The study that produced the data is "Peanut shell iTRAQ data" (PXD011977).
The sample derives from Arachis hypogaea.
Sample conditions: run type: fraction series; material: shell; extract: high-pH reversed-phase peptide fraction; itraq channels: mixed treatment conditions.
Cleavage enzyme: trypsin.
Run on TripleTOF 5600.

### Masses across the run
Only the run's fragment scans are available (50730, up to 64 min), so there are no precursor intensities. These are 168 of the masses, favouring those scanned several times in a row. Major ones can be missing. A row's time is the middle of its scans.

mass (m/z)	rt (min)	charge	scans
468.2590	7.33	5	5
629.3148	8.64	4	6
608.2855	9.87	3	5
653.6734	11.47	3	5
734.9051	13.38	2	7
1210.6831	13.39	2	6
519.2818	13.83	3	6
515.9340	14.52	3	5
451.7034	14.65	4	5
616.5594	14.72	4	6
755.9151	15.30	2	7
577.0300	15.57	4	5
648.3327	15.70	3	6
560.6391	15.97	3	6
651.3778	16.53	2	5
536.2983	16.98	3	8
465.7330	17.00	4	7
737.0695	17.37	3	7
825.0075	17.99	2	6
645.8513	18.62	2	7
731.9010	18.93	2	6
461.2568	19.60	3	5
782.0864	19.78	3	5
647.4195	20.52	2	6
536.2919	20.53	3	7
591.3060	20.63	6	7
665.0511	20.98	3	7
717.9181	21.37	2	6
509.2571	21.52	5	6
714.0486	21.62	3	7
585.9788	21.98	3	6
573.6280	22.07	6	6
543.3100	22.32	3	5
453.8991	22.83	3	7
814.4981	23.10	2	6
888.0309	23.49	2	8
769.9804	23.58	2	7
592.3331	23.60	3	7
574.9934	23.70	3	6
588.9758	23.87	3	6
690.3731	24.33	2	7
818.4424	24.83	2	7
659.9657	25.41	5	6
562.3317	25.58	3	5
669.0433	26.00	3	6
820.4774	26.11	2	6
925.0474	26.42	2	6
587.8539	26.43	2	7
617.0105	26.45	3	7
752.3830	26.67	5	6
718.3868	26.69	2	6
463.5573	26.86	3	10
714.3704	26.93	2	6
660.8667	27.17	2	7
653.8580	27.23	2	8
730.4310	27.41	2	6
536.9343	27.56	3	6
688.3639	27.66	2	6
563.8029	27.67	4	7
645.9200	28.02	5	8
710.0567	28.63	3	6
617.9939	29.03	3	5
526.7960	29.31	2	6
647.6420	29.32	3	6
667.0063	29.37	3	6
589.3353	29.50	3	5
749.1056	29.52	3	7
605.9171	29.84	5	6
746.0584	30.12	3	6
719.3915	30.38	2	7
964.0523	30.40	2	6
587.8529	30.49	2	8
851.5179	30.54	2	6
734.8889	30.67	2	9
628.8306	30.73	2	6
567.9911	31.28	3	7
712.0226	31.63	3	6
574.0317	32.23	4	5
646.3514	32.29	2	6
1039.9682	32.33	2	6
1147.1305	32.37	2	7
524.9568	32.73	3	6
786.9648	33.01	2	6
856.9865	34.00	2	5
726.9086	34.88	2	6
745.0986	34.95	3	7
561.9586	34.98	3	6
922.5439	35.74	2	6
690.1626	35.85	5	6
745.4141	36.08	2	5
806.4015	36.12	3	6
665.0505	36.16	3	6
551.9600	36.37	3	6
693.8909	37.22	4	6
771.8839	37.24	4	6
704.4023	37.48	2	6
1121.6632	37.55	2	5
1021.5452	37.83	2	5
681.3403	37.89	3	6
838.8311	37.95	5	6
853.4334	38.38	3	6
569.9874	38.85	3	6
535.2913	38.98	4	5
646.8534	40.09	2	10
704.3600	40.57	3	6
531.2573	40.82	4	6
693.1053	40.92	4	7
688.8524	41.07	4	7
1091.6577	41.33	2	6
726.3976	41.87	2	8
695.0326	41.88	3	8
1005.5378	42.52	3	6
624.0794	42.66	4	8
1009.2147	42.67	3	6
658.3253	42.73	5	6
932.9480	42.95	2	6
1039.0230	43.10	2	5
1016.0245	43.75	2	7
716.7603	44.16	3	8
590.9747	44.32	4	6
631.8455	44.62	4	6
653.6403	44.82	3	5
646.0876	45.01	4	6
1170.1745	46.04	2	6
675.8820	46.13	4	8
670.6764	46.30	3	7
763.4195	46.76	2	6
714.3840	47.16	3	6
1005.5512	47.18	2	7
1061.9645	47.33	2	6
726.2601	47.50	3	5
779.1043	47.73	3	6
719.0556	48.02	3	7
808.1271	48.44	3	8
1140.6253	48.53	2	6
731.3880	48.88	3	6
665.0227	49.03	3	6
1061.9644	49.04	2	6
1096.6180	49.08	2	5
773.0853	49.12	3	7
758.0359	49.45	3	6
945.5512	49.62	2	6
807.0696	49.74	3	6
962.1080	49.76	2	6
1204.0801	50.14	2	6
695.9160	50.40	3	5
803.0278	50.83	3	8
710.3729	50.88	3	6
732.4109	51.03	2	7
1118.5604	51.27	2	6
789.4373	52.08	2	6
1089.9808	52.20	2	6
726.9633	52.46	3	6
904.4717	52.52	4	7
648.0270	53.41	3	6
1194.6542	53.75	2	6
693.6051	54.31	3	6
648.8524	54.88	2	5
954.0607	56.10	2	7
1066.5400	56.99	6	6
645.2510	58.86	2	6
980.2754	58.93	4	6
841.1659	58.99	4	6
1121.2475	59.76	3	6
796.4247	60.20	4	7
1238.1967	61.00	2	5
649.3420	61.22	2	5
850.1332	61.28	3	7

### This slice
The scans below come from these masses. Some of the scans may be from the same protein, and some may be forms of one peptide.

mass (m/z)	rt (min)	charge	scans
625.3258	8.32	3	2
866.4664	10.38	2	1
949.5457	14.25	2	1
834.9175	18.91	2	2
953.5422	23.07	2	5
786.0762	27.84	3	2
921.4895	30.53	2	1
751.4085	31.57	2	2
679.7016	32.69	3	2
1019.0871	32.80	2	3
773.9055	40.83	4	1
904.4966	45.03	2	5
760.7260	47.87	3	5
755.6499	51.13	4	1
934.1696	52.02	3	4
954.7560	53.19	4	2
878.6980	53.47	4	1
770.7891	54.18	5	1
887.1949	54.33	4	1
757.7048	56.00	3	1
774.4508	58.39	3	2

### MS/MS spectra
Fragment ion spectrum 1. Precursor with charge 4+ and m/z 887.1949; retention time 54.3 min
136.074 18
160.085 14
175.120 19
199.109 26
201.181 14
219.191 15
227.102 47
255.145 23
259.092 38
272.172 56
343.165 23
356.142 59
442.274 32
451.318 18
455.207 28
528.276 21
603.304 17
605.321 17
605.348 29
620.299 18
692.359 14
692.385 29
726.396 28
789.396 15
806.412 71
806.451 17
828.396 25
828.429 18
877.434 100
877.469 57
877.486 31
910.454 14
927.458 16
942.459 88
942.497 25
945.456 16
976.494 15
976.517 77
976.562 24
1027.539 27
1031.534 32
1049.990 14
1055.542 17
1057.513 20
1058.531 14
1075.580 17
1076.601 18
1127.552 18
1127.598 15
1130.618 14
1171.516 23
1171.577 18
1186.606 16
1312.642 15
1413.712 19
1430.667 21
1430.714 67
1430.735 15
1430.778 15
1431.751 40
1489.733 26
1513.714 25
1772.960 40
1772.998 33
Peptide call: TDSRPSIANLAGENSFIDNLPEEVVANSYGLPR
Confidence in the match: near certain
Runners-up: none close
Protein: Cupin type-1 domain-containing protein (Ahy_B06g081740, A0A444YLX0)
Explained peaks:
136.074  immonium Y
175.120  y1
199.109  internal PE-CO
227.102  internal PE
255.145  y2-NH3
259.092  internal EE
272.172  y2
356.142  internal PEE
442.274  y4
528.276  b10 2+
605.348  y5
692.385  y6
789.396  y7-NH3
806.412  y7
828.429  b8
877.469  y8
942.459  b9
976.517  y9
1049.990  b20-NH3 2+
1055.542  b10
1058.531  b20 2+
1075.580  y10
1171.577  b22 2+
1186.606  y11-H2O
1312.642  b13
1413.712  y13-NH3
1430.735  y13
1513.714  b15

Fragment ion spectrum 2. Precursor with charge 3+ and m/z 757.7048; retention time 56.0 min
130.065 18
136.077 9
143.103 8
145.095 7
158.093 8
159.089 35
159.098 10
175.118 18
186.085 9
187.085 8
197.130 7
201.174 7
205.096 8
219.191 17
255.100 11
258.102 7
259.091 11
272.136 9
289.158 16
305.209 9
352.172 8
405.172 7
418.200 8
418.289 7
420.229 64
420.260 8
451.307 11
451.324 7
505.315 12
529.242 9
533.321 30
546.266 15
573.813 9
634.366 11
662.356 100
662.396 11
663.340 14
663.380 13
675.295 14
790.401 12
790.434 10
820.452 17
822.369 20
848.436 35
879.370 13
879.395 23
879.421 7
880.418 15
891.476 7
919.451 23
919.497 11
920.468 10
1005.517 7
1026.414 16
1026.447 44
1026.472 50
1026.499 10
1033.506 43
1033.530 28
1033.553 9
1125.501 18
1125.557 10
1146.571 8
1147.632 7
Peptide call: [iTRAQ8plex]-DIEWANLVFGFEQENR
Confidence in the match: near certain
Runners-up: none close
Protein: Phospholipid scramblase (Ahy_B04g069229, A0A444ZC11)
Explained peaks:
158.093  y1-NH3
159.089  immonium W
175.118  y1
186.085  internal AN
205.096  internal FG
272.136  y2-NH3
289.158  y2
305.209  cleaved tag
405.172  internal FEQ
418.200  y3
529.242  y4-NH3
533.321  b2
546.266  y4
634.366  a3
662.356  b3
675.295  y5
820.452  a4
822.369  y6
848.436  b4
879.395  y7
919.497  b5
1026.472  y8
1033.530  b6

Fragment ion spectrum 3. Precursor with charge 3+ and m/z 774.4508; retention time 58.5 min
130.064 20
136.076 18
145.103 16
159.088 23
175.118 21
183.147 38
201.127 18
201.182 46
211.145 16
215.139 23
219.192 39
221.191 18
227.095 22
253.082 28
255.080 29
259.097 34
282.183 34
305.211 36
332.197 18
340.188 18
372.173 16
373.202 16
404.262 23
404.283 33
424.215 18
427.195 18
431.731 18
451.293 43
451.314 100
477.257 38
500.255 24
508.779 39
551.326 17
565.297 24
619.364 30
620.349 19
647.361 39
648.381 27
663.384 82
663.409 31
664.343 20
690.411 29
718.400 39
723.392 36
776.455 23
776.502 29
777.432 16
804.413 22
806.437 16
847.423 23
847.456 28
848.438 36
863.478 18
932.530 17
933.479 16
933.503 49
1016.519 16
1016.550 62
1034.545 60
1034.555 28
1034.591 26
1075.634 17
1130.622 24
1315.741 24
Peptide call: [iTRAQ8plex]-VTNWGATLVSLVLPDK[iTRAQ8plex]
Confidence in the match: very likely
Runners-up: none close
Protein: Aldose 1-epimerase (Ahy_B10g105459, A0A444X861)
Explained peaks:
305.211  cleaved tag
332.197  y3 2+
404.283  b1
451.314  y1
619.364  b3
663.409  y3
933.503  b6
1016.550  b7-H2O
1034.555  b7
1130.622  b8-NH3
1315.741  b10-H2O

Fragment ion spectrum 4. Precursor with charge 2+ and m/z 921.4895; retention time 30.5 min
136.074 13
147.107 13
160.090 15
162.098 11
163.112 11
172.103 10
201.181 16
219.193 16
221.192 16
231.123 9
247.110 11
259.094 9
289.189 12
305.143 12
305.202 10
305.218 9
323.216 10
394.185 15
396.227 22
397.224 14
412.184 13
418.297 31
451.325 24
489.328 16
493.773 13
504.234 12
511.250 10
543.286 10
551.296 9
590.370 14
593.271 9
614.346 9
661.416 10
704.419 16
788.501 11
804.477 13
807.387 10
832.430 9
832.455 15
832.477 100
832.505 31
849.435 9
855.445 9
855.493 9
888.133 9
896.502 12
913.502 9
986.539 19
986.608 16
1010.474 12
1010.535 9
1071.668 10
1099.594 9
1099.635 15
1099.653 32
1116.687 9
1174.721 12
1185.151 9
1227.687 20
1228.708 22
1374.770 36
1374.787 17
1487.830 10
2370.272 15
Peptide call: [iTRAQ8plex]-IATNQPGLQFYTAN
Confidence in the match: near certain
Runners-up: none close
Protein: Aldose 1-epimerase (Ahy_B10g105459, A0A444X861)
Explained peaks:
136.074  immonium Y
305.143  y3
412.184  internal FYT
418.297  b1
489.328  b2
543.286  internal PGLQF
590.370  b3
704.419  b4
804.477  a5
832.477  b5
986.539  b7
1010.474  y9
1099.635  b8
1227.687  b9
1374.770  b10

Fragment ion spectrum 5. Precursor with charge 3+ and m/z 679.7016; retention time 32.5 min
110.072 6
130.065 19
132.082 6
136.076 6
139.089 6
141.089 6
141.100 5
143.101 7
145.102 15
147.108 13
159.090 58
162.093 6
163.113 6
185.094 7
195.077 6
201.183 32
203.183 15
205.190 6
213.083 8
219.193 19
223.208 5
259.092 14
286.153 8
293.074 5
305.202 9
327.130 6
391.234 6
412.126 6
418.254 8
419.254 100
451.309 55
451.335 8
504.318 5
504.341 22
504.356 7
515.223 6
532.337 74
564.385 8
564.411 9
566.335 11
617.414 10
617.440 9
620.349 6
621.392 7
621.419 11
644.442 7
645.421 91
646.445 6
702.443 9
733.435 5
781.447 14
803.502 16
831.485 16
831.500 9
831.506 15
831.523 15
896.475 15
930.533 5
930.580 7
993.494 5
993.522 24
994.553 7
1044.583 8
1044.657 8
Peptide call: [iTRAQ8plex]-NILWVNPDC[Carbamidomethyl]GLK[iTRAQ8plex]
Confidence in the match: near certain
Runners-up: none close
Protein: 5-methyltetrahydropteroyltriglutamate--homocysteine S-methyltransferase (Ahy_B06g084100, A0A444YR86)
Explained peaks:
159.090  immonium W
286.153  internal WV
327.130  internal NPD
391.234  y4 2+
419.254  b1
451.309  y1
504.341  a2
532.337  b2
564.411  y2
617.440  a3
621.419  y3
645.421  b3
781.447  y4
803.502  a4
831.506  b4
896.475  y5
930.580  b5
993.522  y6

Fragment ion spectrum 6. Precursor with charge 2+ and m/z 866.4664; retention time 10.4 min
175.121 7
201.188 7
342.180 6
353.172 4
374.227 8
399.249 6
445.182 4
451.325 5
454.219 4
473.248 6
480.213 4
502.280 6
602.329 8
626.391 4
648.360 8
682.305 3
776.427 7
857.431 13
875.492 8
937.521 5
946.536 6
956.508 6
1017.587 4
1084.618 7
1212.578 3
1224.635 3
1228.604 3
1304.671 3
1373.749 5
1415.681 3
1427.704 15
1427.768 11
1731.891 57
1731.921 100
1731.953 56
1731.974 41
Peptide call: [iTRAQ8plex]-SQQGAVAAIENPSR
Confidence in the match: near certain
Runners-up: none close
Protein: GMP synthase [glutamine-hydrolyzing] (Ahy_B03g064138, A0A444ZZ58)
Explained peaks:
175.121  y1
342.180  y3-NH3
473.248  y4
648.360  b3
776.427  b5
857.431  y8
875.492  b6
946.536  b7
956.508  y9
1373.749  b11

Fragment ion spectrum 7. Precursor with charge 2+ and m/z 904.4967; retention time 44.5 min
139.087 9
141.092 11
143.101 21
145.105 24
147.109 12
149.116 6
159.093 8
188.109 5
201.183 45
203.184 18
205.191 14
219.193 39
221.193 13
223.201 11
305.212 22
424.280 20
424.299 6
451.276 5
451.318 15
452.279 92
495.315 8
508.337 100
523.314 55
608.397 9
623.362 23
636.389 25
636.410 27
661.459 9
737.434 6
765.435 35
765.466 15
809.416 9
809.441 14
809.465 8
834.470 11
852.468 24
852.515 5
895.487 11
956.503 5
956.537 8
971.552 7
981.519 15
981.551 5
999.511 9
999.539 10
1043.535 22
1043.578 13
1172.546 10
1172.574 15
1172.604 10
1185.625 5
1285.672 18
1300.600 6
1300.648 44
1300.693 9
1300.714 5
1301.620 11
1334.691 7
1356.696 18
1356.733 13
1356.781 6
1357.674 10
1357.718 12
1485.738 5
Peptide call: [iTRAQ8plex]-FALESFWDGK[iTRAQ8plex]
Confidence in the match: near certain
Runners-up: none close
Protein: 5-methyltetrahydropteroyltriglutamate--homocysteine S-methyltransferase (Ahy_B06g084100, A0A444YR86)
Explained peaks:
159.093  immonium W
305.212  cleaved tag
424.280  a1
451.318  y1
452.279  b1
495.315  a2
508.337  y2
523.314  b2
608.397  a3
623.362  y3
636.410  b3
765.435  b4
809.441  y4
834.470  b5-H2O
852.468  b5
895.487  parent-H2O 2+
956.503  y5
981.519  b6-H2O
999.539  b6
1043.535  y6
1172.574  y7
1185.625  b7
1285.672  y8
1300.648  b8
1356.696  y9
1357.674  b9

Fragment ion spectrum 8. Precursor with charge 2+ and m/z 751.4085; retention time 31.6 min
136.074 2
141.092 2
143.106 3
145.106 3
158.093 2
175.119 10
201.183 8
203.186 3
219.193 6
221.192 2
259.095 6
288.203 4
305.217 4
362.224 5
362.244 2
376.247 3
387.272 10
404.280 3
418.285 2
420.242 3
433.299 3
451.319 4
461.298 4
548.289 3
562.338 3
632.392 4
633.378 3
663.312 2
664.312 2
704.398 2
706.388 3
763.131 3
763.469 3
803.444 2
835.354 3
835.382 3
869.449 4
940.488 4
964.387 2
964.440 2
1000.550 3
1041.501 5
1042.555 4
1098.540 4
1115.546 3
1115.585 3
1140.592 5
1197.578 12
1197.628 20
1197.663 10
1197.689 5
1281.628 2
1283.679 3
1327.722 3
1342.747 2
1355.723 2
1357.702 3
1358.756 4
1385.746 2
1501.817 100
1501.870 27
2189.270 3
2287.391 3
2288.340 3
Peptide call: [iTRAQ8plex]-GVTAYGFDLVR
Confidence in the match: very likely
Runners-up: none close
Protein: 5-methyltetrahydropteroyltriglutamate--homocysteine S-methyltransferase (Ahy_B06g084100, A0A444YR86)
Explained peaks:
136.074  immonium Y
158.093  y1-NH3
175.119  y1
387.272  y3
461.298  b2
633.378  b4
706.388  y6
869.449  y7
940.488  y8
1000.550  b7
1115.585  b8
1140.592  y10
1327.722  b10

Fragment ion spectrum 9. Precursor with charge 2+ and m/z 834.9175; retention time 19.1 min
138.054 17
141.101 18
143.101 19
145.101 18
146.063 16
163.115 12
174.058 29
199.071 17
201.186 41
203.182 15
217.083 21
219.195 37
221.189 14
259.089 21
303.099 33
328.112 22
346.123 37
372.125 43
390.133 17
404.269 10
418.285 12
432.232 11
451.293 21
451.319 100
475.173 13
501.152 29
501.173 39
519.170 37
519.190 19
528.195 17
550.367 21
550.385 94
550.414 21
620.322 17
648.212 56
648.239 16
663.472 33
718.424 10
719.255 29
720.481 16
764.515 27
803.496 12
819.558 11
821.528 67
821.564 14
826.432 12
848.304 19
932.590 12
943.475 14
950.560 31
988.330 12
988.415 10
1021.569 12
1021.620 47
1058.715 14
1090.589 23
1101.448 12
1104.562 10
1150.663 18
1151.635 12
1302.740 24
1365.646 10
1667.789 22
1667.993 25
Peptide call: [Acetyl]-MESEEAEGTIVK[iTRAQ8plex]
Confidence in the match: near certain
Runners-up: none close
Protein: Fe2OG dioxygenase domain-containing protein (Ahy_B08g092093, A0A444Y364)
Explained peaks:
146.063  a1
174.058  b1
199.071  internal ES-H2O
217.083  internal ES
303.099  b2
328.112  internal ESE-H2O
346.123  internal ESE
372.125  b3-H2O
390.133  b3
451.319  y1
501.173  b4-H2O
519.170  b4
550.385  y2
648.212  b5
663.472  y3
719.255  b6
764.515  y4
821.528  y5
848.304  b7
1021.620  y7
1101.448  b10-H2O
1150.663  y8

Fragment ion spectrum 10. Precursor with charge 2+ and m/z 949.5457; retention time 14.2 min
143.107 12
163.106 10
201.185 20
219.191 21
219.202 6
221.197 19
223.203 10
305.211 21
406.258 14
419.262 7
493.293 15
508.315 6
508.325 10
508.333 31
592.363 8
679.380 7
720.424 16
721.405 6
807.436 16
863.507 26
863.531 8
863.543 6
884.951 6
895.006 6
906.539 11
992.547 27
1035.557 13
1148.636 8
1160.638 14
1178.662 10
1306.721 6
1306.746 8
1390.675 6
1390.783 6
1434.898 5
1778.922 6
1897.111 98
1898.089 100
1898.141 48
Peptide call: [iTRAQ8plex]-TSVSAIEVSPDGK[iTRAQ8plex]
Confidence in the match: near certain
Runners-up: none close
Protein: peptidylprolyl isomerase (Ahy_A01g004005, A0A445EUW6)
Explained peaks:
305.211  cleaved tag
406.258  b1
493.293  b2
508.333  y2
592.363  b3
679.380  b4
720.424  y4
807.436  y5
863.507  b6
992.547  b7
1035.557  y7
1148.636  y8
1160.638  b9-H2O
1178.662  b9
1306.721  y10

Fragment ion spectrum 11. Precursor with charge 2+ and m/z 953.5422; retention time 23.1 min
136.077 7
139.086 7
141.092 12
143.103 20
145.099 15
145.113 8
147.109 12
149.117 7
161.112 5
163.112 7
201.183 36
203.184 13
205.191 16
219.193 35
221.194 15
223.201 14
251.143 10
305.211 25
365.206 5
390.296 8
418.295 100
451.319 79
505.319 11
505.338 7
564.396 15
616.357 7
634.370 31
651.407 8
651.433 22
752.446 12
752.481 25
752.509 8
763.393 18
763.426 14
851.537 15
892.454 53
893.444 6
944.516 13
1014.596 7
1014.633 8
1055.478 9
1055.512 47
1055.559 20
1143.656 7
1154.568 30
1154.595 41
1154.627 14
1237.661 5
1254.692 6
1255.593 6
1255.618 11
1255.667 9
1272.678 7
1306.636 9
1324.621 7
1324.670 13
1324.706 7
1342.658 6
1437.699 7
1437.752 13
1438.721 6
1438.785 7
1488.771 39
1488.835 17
Peptide call: [iTRAQ8plex]-ISEEEYVTSIK[iTRAQ8plex]
Confidence in the match: near certain
Runners-up: none close
Protein: 5-methyltetrahydropteroyltriglutamate--homocysteine S-methyltransferase (Ahy_B06g084100, A0A444YR86)
Explained peaks:
136.077  immonium Y
305.211  cleaved tag
390.296  a1
418.295  b1
451.319  y1
505.338  b2
564.396  y2
616.357  b3-H2O
634.370  b3
651.433  y3
752.481  y4
763.426  b4
851.537  y5
892.454  b5
944.516  parent-H2O 2+
1014.596  y6
1055.512  b6
1143.656  y7
1154.595  b7
1254.692  y8-H2O
1255.618  b8
1255.667  y8-NH3
1272.678  y8
1324.670  b9-H2O
1342.658  b9
1437.752  b10-H2O
1488.771  y10

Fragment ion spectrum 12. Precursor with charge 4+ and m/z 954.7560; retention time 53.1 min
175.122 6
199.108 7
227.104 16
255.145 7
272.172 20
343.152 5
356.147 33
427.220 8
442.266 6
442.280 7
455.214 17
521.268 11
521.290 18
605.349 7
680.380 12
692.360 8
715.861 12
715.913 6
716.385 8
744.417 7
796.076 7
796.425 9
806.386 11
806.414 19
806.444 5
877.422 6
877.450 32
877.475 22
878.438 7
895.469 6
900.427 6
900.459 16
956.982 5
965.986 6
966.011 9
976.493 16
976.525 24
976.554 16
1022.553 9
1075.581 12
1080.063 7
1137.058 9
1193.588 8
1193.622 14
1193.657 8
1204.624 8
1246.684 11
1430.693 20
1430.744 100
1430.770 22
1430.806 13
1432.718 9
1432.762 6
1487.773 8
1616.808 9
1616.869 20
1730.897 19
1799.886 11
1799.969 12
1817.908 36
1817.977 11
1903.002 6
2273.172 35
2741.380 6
Peptide call: [iTRAQ8plex]-TDSRPSIANLAGENSIIDNLPEEVVANSYGLPR
Confidence in the match: near certain
Runners-up: none close
Protein: a variant or close relative of Cupin type-1 domain-containing protein (Ahy_B06g081740, A0A444YLX0)
Explained peaks:
175.122  y1
199.108  internal PE-CO
227.104  internal PE
255.145  y2-NH3
272.172  y2
356.147  internal PEE
442.280  y4
455.214  internal PEEV
521.290  b2
605.349  y5
680.380  b10 2+
692.360  y6
715.861  y13 2+
715.913  b11 2+
744.417  b12 2+
806.414  y7
877.450  y8
878.438  y16-NH3 2+
900.459  b15-H2O 2+
966.011  b16 2+
976.525  y9
1022.553  b17 2+
1075.581  y10
1080.063  b18 2+
1193.588  y22 2+
1193.622  b20 2+
1204.624  y11
1246.684  b9
1430.744  y13
1430.806  b11
1616.869  b13
1730.897  b14
1799.886  b15-H2O
1817.908  b15
2273.172  b19
2741.380  b23

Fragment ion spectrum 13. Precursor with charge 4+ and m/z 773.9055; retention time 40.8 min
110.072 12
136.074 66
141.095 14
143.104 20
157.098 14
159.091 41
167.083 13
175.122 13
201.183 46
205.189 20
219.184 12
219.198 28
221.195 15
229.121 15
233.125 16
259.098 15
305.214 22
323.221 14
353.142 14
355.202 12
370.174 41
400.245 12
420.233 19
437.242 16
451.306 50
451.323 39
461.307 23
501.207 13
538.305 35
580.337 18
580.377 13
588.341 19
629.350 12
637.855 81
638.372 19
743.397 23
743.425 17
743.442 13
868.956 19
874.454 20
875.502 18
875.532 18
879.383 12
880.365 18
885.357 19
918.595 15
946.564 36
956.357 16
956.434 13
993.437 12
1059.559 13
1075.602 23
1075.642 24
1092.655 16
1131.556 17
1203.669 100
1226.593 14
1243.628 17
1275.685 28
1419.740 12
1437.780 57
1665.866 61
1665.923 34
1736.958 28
Peptide call: [iTRAQ8plex]-RPLQFEQAYLDALPSANMYEK[iTRAQ8plex]
Confidence in the match: near certain
Runners-up: none close
Protein: peptidylprolyl isomerase (Ahy_A01g004005, A0A445EUW6)
Explained peaks:
136.074  immonium Y
451.323  y1
461.307  b1
501.207  internal PSANM
538.305  b6 2+
629.350  b8-NH3 2+
637.855  b8 2+
743.425  y3
868.956  b12 2+
874.454  y4
946.564  b5
1059.559  y6
1075.602  b6
1203.669  b7
1226.593  y8-NH3
1243.628  y8
1419.740  b9-H2O
1437.780  b9
1665.866  b11
1736.958  b12

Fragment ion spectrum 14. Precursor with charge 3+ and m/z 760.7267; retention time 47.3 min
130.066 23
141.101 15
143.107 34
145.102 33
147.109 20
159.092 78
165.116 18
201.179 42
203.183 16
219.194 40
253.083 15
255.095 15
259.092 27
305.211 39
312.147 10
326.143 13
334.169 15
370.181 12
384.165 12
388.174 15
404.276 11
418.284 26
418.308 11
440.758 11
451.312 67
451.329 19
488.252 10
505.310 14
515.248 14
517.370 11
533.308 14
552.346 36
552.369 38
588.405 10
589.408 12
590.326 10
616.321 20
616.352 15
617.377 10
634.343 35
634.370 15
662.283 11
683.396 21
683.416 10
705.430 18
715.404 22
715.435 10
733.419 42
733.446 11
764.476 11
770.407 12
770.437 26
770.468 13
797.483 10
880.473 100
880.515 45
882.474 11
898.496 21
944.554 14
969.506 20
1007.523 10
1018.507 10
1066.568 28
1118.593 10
Peptide call: [iTRAQ8plex]-PMTVFWSSAAQSMTK[iTRAQ8plex]
Confidence in the match: near certain
Runners-up: none close
Protein: 5-methyltetrahydropteroyltriglutamate--homocysteine S-methyltransferase (Ahy_B06g084100, A0A444YR86)
Explained peaks:
159.092  immonium W
305.211  cleaved tag
451.312  y1
505.310  a2
533.308  b2
552.369  y2
616.352  b3-H2O
634.343  b3
683.416  y3
705.430  a4
715.404  b4-H2O
733.419  b4
770.437  y4
880.473  b5
898.496  y5
1066.568  b6

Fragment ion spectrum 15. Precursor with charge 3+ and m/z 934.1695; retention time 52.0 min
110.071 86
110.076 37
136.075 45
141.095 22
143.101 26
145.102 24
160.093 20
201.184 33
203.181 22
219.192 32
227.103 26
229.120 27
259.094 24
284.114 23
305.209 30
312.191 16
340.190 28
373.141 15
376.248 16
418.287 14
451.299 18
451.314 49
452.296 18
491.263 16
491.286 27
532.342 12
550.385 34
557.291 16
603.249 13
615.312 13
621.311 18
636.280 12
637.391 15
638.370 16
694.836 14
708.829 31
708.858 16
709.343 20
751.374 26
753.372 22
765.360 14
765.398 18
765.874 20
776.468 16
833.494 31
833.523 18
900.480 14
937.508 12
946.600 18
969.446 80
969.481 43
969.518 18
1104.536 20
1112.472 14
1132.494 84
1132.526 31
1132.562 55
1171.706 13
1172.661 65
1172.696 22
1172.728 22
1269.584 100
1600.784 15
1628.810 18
Peptide call: [iTRAQ8plex]-WFDTN[Deamidated]YHFIVPELGPEVK[iTRAQ8plex]
Confidence in the match: near certain
Runners-up: none close
Protein: 5-methyltetrahydropteroyltriglutamate--homocysteine S-methyltransferase (Ahy_B06g084100, A0A444YR86)
Explained peaks:
110.071  immonium H
136.075  immonium Y
451.314  y1
491.286  b1
550.385  y2
638.370  b2
708.829  b8 2+
765.360  b9 2+
776.468  y4
833.494  y5
946.600  y6
969.446  b5
1132.526  b6
1172.696  y8
1269.584  b7
1628.810  b10

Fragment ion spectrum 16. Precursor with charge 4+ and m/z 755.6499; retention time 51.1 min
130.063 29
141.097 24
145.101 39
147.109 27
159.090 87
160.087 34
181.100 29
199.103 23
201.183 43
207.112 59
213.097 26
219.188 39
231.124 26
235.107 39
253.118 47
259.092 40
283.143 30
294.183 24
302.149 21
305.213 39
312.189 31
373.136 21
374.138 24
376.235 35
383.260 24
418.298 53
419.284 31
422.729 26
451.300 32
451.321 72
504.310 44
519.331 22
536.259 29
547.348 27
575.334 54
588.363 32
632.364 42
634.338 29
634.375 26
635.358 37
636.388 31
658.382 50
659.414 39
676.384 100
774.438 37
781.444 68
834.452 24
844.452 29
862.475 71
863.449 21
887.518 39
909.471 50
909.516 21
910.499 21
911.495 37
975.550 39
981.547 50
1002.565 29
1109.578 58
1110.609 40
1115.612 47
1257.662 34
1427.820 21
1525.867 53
Peptide call: [iTRAQ8plex]-AAGATWIQFDEPTLVLDLDAHK[iTRAQ8plex]
Confidence in the match: near certain
Runners-up: none close
Protein: 5-methyltetrahydropteroyltriglutamate--homocysteine S-methyltransferase (Ahy_B06g084100, A0A444YR86)
Explained peaks:
159.090  immonium W
305.213  cleaved tag
312.189  internal PTL
451.321  y1
504.310  b3
547.348  a4
575.334  b4
658.382  b5-H2O
659.414  y3
676.384  b5
774.438  y4
844.452  b6-H2O
862.475  b6
887.518  y5
975.550  b7
1002.565  y6
1525.867  y11

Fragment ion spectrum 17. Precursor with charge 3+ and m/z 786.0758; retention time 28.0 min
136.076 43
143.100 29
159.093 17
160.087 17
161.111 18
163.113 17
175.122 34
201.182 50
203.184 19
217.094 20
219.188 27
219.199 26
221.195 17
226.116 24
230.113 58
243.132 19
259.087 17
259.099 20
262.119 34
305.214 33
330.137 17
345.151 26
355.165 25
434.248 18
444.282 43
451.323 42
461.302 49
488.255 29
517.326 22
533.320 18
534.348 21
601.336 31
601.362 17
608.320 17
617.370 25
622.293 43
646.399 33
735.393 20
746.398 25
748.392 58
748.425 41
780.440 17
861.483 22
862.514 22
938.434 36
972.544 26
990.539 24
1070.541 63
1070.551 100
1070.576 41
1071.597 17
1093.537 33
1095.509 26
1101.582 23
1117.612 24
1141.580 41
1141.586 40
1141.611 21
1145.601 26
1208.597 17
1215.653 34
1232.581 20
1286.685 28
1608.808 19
Peptide call: [iTRAQ8plex]-RPFYSN[Deamidated]APQEIFIQQGR
Confidence in the match: very likely
Runners-up: none close
Protein: Cupin type-1 domain-containing protein (Ahy_B06g081740, A0A444YLX0)
Explained peaks:
136.076  immonium Y
175.122  y1
305.214  cleaved tag
488.255  y4
601.336  y5
608.320  y10 2+
748.392  b10 2+
748.425  y6
861.483  y7
972.544  y8-H2O
990.539  y8
1070.551  b6
1101.582  y9-NH3
1141.586  b7
1215.653  y10
1286.685  y11
1608.808  b11

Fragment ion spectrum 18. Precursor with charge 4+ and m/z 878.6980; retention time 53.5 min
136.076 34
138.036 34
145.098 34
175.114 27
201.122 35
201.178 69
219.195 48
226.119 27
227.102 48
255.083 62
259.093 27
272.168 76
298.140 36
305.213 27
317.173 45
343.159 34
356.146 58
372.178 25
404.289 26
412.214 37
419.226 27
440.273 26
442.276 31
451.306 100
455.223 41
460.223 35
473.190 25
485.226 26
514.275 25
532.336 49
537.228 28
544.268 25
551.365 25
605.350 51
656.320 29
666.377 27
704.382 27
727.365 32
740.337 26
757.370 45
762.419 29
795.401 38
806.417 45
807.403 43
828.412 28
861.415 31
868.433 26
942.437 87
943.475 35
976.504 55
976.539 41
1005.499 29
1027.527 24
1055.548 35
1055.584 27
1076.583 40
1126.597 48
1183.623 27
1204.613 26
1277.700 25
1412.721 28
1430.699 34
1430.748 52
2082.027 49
Against scan 12, this peptide measures about 304.23 Da lighter. The peaks in common include that scan's y2, y4, y5, y7, y9, y11 and y13. Moved by the same mass: that scan's b11 to 1126.597.
Peptide call: TDSRPSIANLAGENSIIDNLPEEVVANSYGLPR
Confidence in the match: very likely
Runners-up: none close
Protein: a variant or close relative of Cupin type-1 domain-containing protein (Ahy_B06g081740, A0A444YLX0)
Explained peaks:
136.076  immonium Y
272.168  y2
343.159  internal IDN
356.146  internal PEE
442.276  y4
460.223  b4
605.350  y5
757.370  b7
806.417  y7
828.412  b8
943.475  y17 2+
976.504  y9
1055.548  b10
1126.597  b11
1183.623  b12
1204.613  y11
1412.721  y13-H2O
1430.748  y13
2082.027  b20

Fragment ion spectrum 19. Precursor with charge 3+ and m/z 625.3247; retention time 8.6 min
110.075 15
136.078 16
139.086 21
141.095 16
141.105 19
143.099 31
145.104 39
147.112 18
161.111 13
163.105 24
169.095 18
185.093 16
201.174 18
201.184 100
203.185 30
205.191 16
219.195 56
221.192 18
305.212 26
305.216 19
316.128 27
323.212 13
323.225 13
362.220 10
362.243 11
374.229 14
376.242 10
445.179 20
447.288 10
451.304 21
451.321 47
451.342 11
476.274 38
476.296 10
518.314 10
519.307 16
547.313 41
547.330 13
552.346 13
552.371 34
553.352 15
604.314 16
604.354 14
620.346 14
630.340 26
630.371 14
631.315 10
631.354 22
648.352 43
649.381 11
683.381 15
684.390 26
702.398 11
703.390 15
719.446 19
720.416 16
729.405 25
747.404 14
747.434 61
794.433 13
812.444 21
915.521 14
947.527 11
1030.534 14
Peptide call: [iTRAQ8plex]-GNATVPAM[Oxidation]EMTK[iTRAQ8plex]
Confidence in the match: very likely
Runners-up: none close
Protein: 5-methyltetrahydropteroyltriglutamate--homocysteine S-methyltransferase (Ahy_B06g084100, A0A444YR86)
Explained peaks:
305.212  cleaved tag
445.179  internal PAM[Oxidation]E
451.321  y1
476.274  b2
547.313  b3
552.371  y2
630.340  b4-H2O
648.352  b4
747.434  b5
794.433  y4-H2O
812.444  y4
915.521  b7
1030.534  y6

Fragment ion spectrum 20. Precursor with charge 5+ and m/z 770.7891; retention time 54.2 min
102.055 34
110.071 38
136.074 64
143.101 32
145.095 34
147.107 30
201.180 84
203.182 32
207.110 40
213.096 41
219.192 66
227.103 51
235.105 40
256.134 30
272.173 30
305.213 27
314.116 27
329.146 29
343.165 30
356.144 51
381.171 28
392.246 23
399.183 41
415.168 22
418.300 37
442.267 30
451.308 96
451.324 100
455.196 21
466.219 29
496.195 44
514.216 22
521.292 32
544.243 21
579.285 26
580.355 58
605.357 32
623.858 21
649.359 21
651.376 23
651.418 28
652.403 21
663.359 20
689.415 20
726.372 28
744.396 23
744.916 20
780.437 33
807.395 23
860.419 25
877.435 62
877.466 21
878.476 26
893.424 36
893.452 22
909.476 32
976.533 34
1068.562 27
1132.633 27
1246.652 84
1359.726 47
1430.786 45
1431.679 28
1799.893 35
Relative to scan 1, the neutral mass is about 304.16 Da heavier. Recurring here: scan 1's y2, y8 and y9. Shifted by that mass: scan 1's b10 to 1359.726.
Peptide call: [iTRAQ8plex]-TDSRPSIANLAGENSFIDNLPEEVVANSYGLPR
Confidence in the match: very likely
Runners-up: none close
Protein: Cupin type-1 domain-containing protein (Ahy_B06g081740, A0A444YLX0)
Explained peaks:
102.055  immonium E
136.074  immonium Y
272.173  y2
305.213  cleaved tag
343.165  internal IDN
521.292  b2
744.396  b12 2+
860.419  y8-NH3
877.466  y8
909.476  b15 2+
976.533  y9
1132.633  b8
1246.652  b9
1359.726  b10
1430.786  b11
1799.893  b15-H2O

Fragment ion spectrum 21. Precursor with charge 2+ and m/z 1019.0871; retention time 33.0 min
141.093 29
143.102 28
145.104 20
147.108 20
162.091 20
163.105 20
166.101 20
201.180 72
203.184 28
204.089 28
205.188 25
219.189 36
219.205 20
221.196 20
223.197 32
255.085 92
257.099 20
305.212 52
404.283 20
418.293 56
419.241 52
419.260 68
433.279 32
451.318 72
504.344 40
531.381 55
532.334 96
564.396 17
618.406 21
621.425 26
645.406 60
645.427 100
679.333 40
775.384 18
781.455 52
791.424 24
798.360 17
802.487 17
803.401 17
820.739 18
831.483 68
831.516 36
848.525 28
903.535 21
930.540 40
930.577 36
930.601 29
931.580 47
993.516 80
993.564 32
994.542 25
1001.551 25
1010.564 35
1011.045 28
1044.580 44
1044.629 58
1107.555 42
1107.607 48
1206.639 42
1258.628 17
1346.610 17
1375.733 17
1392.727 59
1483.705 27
Same neutral mass as scan 5, at another charge and at about the same time. Shared peaks include scan 5's b2, b3, b4, b5, y1, y3, y4 and y6.
Peptide call: [iTRAQ8plex]-NILWVNPDC[Carbamidomethyl]GLK[iTRAQ8plex]
Confidence in the match: near certain
Runners-up: none close
Protein: 5-methyltetrahydropteroyltriglutamate--homocysteine S-methyltransferase (Ahy_B06g084100, A0A444YR86)
Explained peaks:
305.212  cleaved tag
419.260  b1
451.318  y1
504.344  a2
532.334  b2
564.396  y2
621.425  y3
645.427  b3
781.455  y4
831.516  b4
930.577  b5
993.516  y6
1010.564  parent-NH3 2+
1044.629  b6
1107.555  y7
1206.639  y8
1392.727  y9

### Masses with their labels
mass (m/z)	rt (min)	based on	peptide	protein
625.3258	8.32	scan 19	[iTRAQ8plex]-GNATVPAM[Oxidation]EMTK[iTRAQ8plex]	5-methyltetrahydropteroyltriglutamate--homocysteine S-methyltransferase (A0A444YR86)
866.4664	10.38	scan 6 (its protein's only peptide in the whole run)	[iTRAQ8plex]-SQQGAVAAIENPSR	GMP synthase [glutamine-hydrolyzing] (A0A444ZZ58) (rests on one peptide)
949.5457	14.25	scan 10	[iTRAQ8plex]-TSVSAIEVSPDGK[iTRAQ8plex]	peptidylprolyl isomerase (A0A445EUW6)
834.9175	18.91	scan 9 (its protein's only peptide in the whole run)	[Acetyl]-MESEEAEGTIVK[iTRAQ8plex]	Fe2OG dioxygenase domain-containing protein (A0A444Y364) (rests on one peptide)
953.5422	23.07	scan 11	[iTRAQ8plex]-ISEEEYVTSIK[iTRAQ8plex]	5-methyltetrahydropteroyltriglutamate--homocysteine S-methyltransferase (A0A444YR86)
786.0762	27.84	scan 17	[iTRAQ8plex]-RPFYSN[Deamidated]APQEIFIQQGR	Cupin type-1 domain-containing protein (A0A444YLX0)
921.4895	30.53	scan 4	[iTRAQ8plex]-IATNQPGLQFYTAN	Aldose 1-epimerase (A0A444X861)
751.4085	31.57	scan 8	[iTRAQ8plex]-GVTAYGFDLVR	5-methyltetrahydropteroyltriglutamate--homocysteine S-methyltransferase (A0A444YR86)
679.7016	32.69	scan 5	[iTRAQ8plex]-NILWVNPDC[Carbamidomethyl]GLK[iTRAQ8plex]	5-methyltetrahydropteroyltriglutamate--homocysteine S-methyltransferase (A0A444YR86)
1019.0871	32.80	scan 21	[iTRAQ8plex]-NILWVNPDC[Carbamidomethyl]GLK[iTRAQ8plex]	5-methyltetrahydropteroyltriglutamate--homocysteine S-methyltransferase (A0A444YR86)
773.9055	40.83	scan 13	[iTRAQ8plex]-RPLQFEQAYLDALPSANMYEK[iTRAQ8plex]	peptidylprolyl isomerase (A0A445EUW6)
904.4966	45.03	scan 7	[iTRAQ8plex]-FALESFWDGK[iTRAQ8plex]	5-methyltetrahydropteroyltriglutamate--homocysteine S-methyltransferase (A0A444YR86)
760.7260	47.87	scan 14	[iTRAQ8plex]-PMTVFWSSAAQSMTK[iTRAQ8plex]	5-methyltetrahydropteroyltriglutamate--homocysteine S-methyltransferase (A0A444YR86)
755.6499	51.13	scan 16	[iTRAQ8plex]-AAGATWIQFDEPTLVLDLDAHK[iTRAQ8plex]	5-methyltetrahydropteroyltriglutamate--homocysteine S-methyltransferase (A0A444YR86)
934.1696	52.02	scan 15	[iTRAQ8plex]-WFDTN[Deamidated]YHFIVPELGPEVK[iTRAQ8plex]	5-methyltetrahydropteroyltriglutamate--homocysteine S-methyltransferase (A0A444YR86)
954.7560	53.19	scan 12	[iTRAQ8plex]-TDSRPSIANLAGENSIIDNLPEEVVANSYGLPR	a variant or close relative of Cupin type-1 domain-containing protein (A0A444YLX0)
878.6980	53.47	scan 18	TDSRPSIANLAGENSIIDNLPEEVVANSYGLPR	a variant or close relative of Cupin type-1 domain-containing protein (A0A444YLX0)
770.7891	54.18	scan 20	[iTRAQ8plex]-TDSRPSIANLAGENSFIDNLPEEVVANSYGLPR	Cupin type-1 domain-containing protein (A0A444YLX0)
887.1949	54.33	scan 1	TDSRPSIANLAGENSFIDNLPEEVVANSYGLPR	Cupin type-1 domain-containing protein (A0A444YLX0)
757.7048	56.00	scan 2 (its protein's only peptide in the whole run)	[iTRAQ8plex]-DIEWANLVFGFEQENR	Phospholipid scramblase (A0A444ZC11) (rests on one peptide)
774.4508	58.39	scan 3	[iTRAQ8plex]-VTNWGATLVSLVLPDK[iTRAQ8plex]	Aldose 1-epimerase (A0A444X861)

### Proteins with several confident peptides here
- Scans 1, 12, 17, 18 and 20: 3 peptides of Cupin type-1 domain-containing protein (Ahy_B06g081740, A0A444YLX0) or of its close relatives.
- Scans 3 and 4: 2 peptides of Aldose 1-epimerase (Ahy_B10g105459, A0A444X861). These scans cover residues 295-308 and 438-453 of its 797 residues.
- Scans 5, 7, 8, 11, 14, 15, 16, 19 and 21: 8 peptides of 5-methyltetrahydropteroyltriglutamate--homocysteine S-methyltransferase (Ahy_B06g084100, A0A444YR86). These scans cover residues 56-65, 137-166, 234-255, 297-307, 496-506, 575-589 and 763-774 of its 801 residues.
- Scans 10 and 13: 2 peptides of peptidylprolyl isomerase (Ahy_A01g004005, A0A445EUW6). These scans cover residues 31-51 and 246-258 of its 558 residues.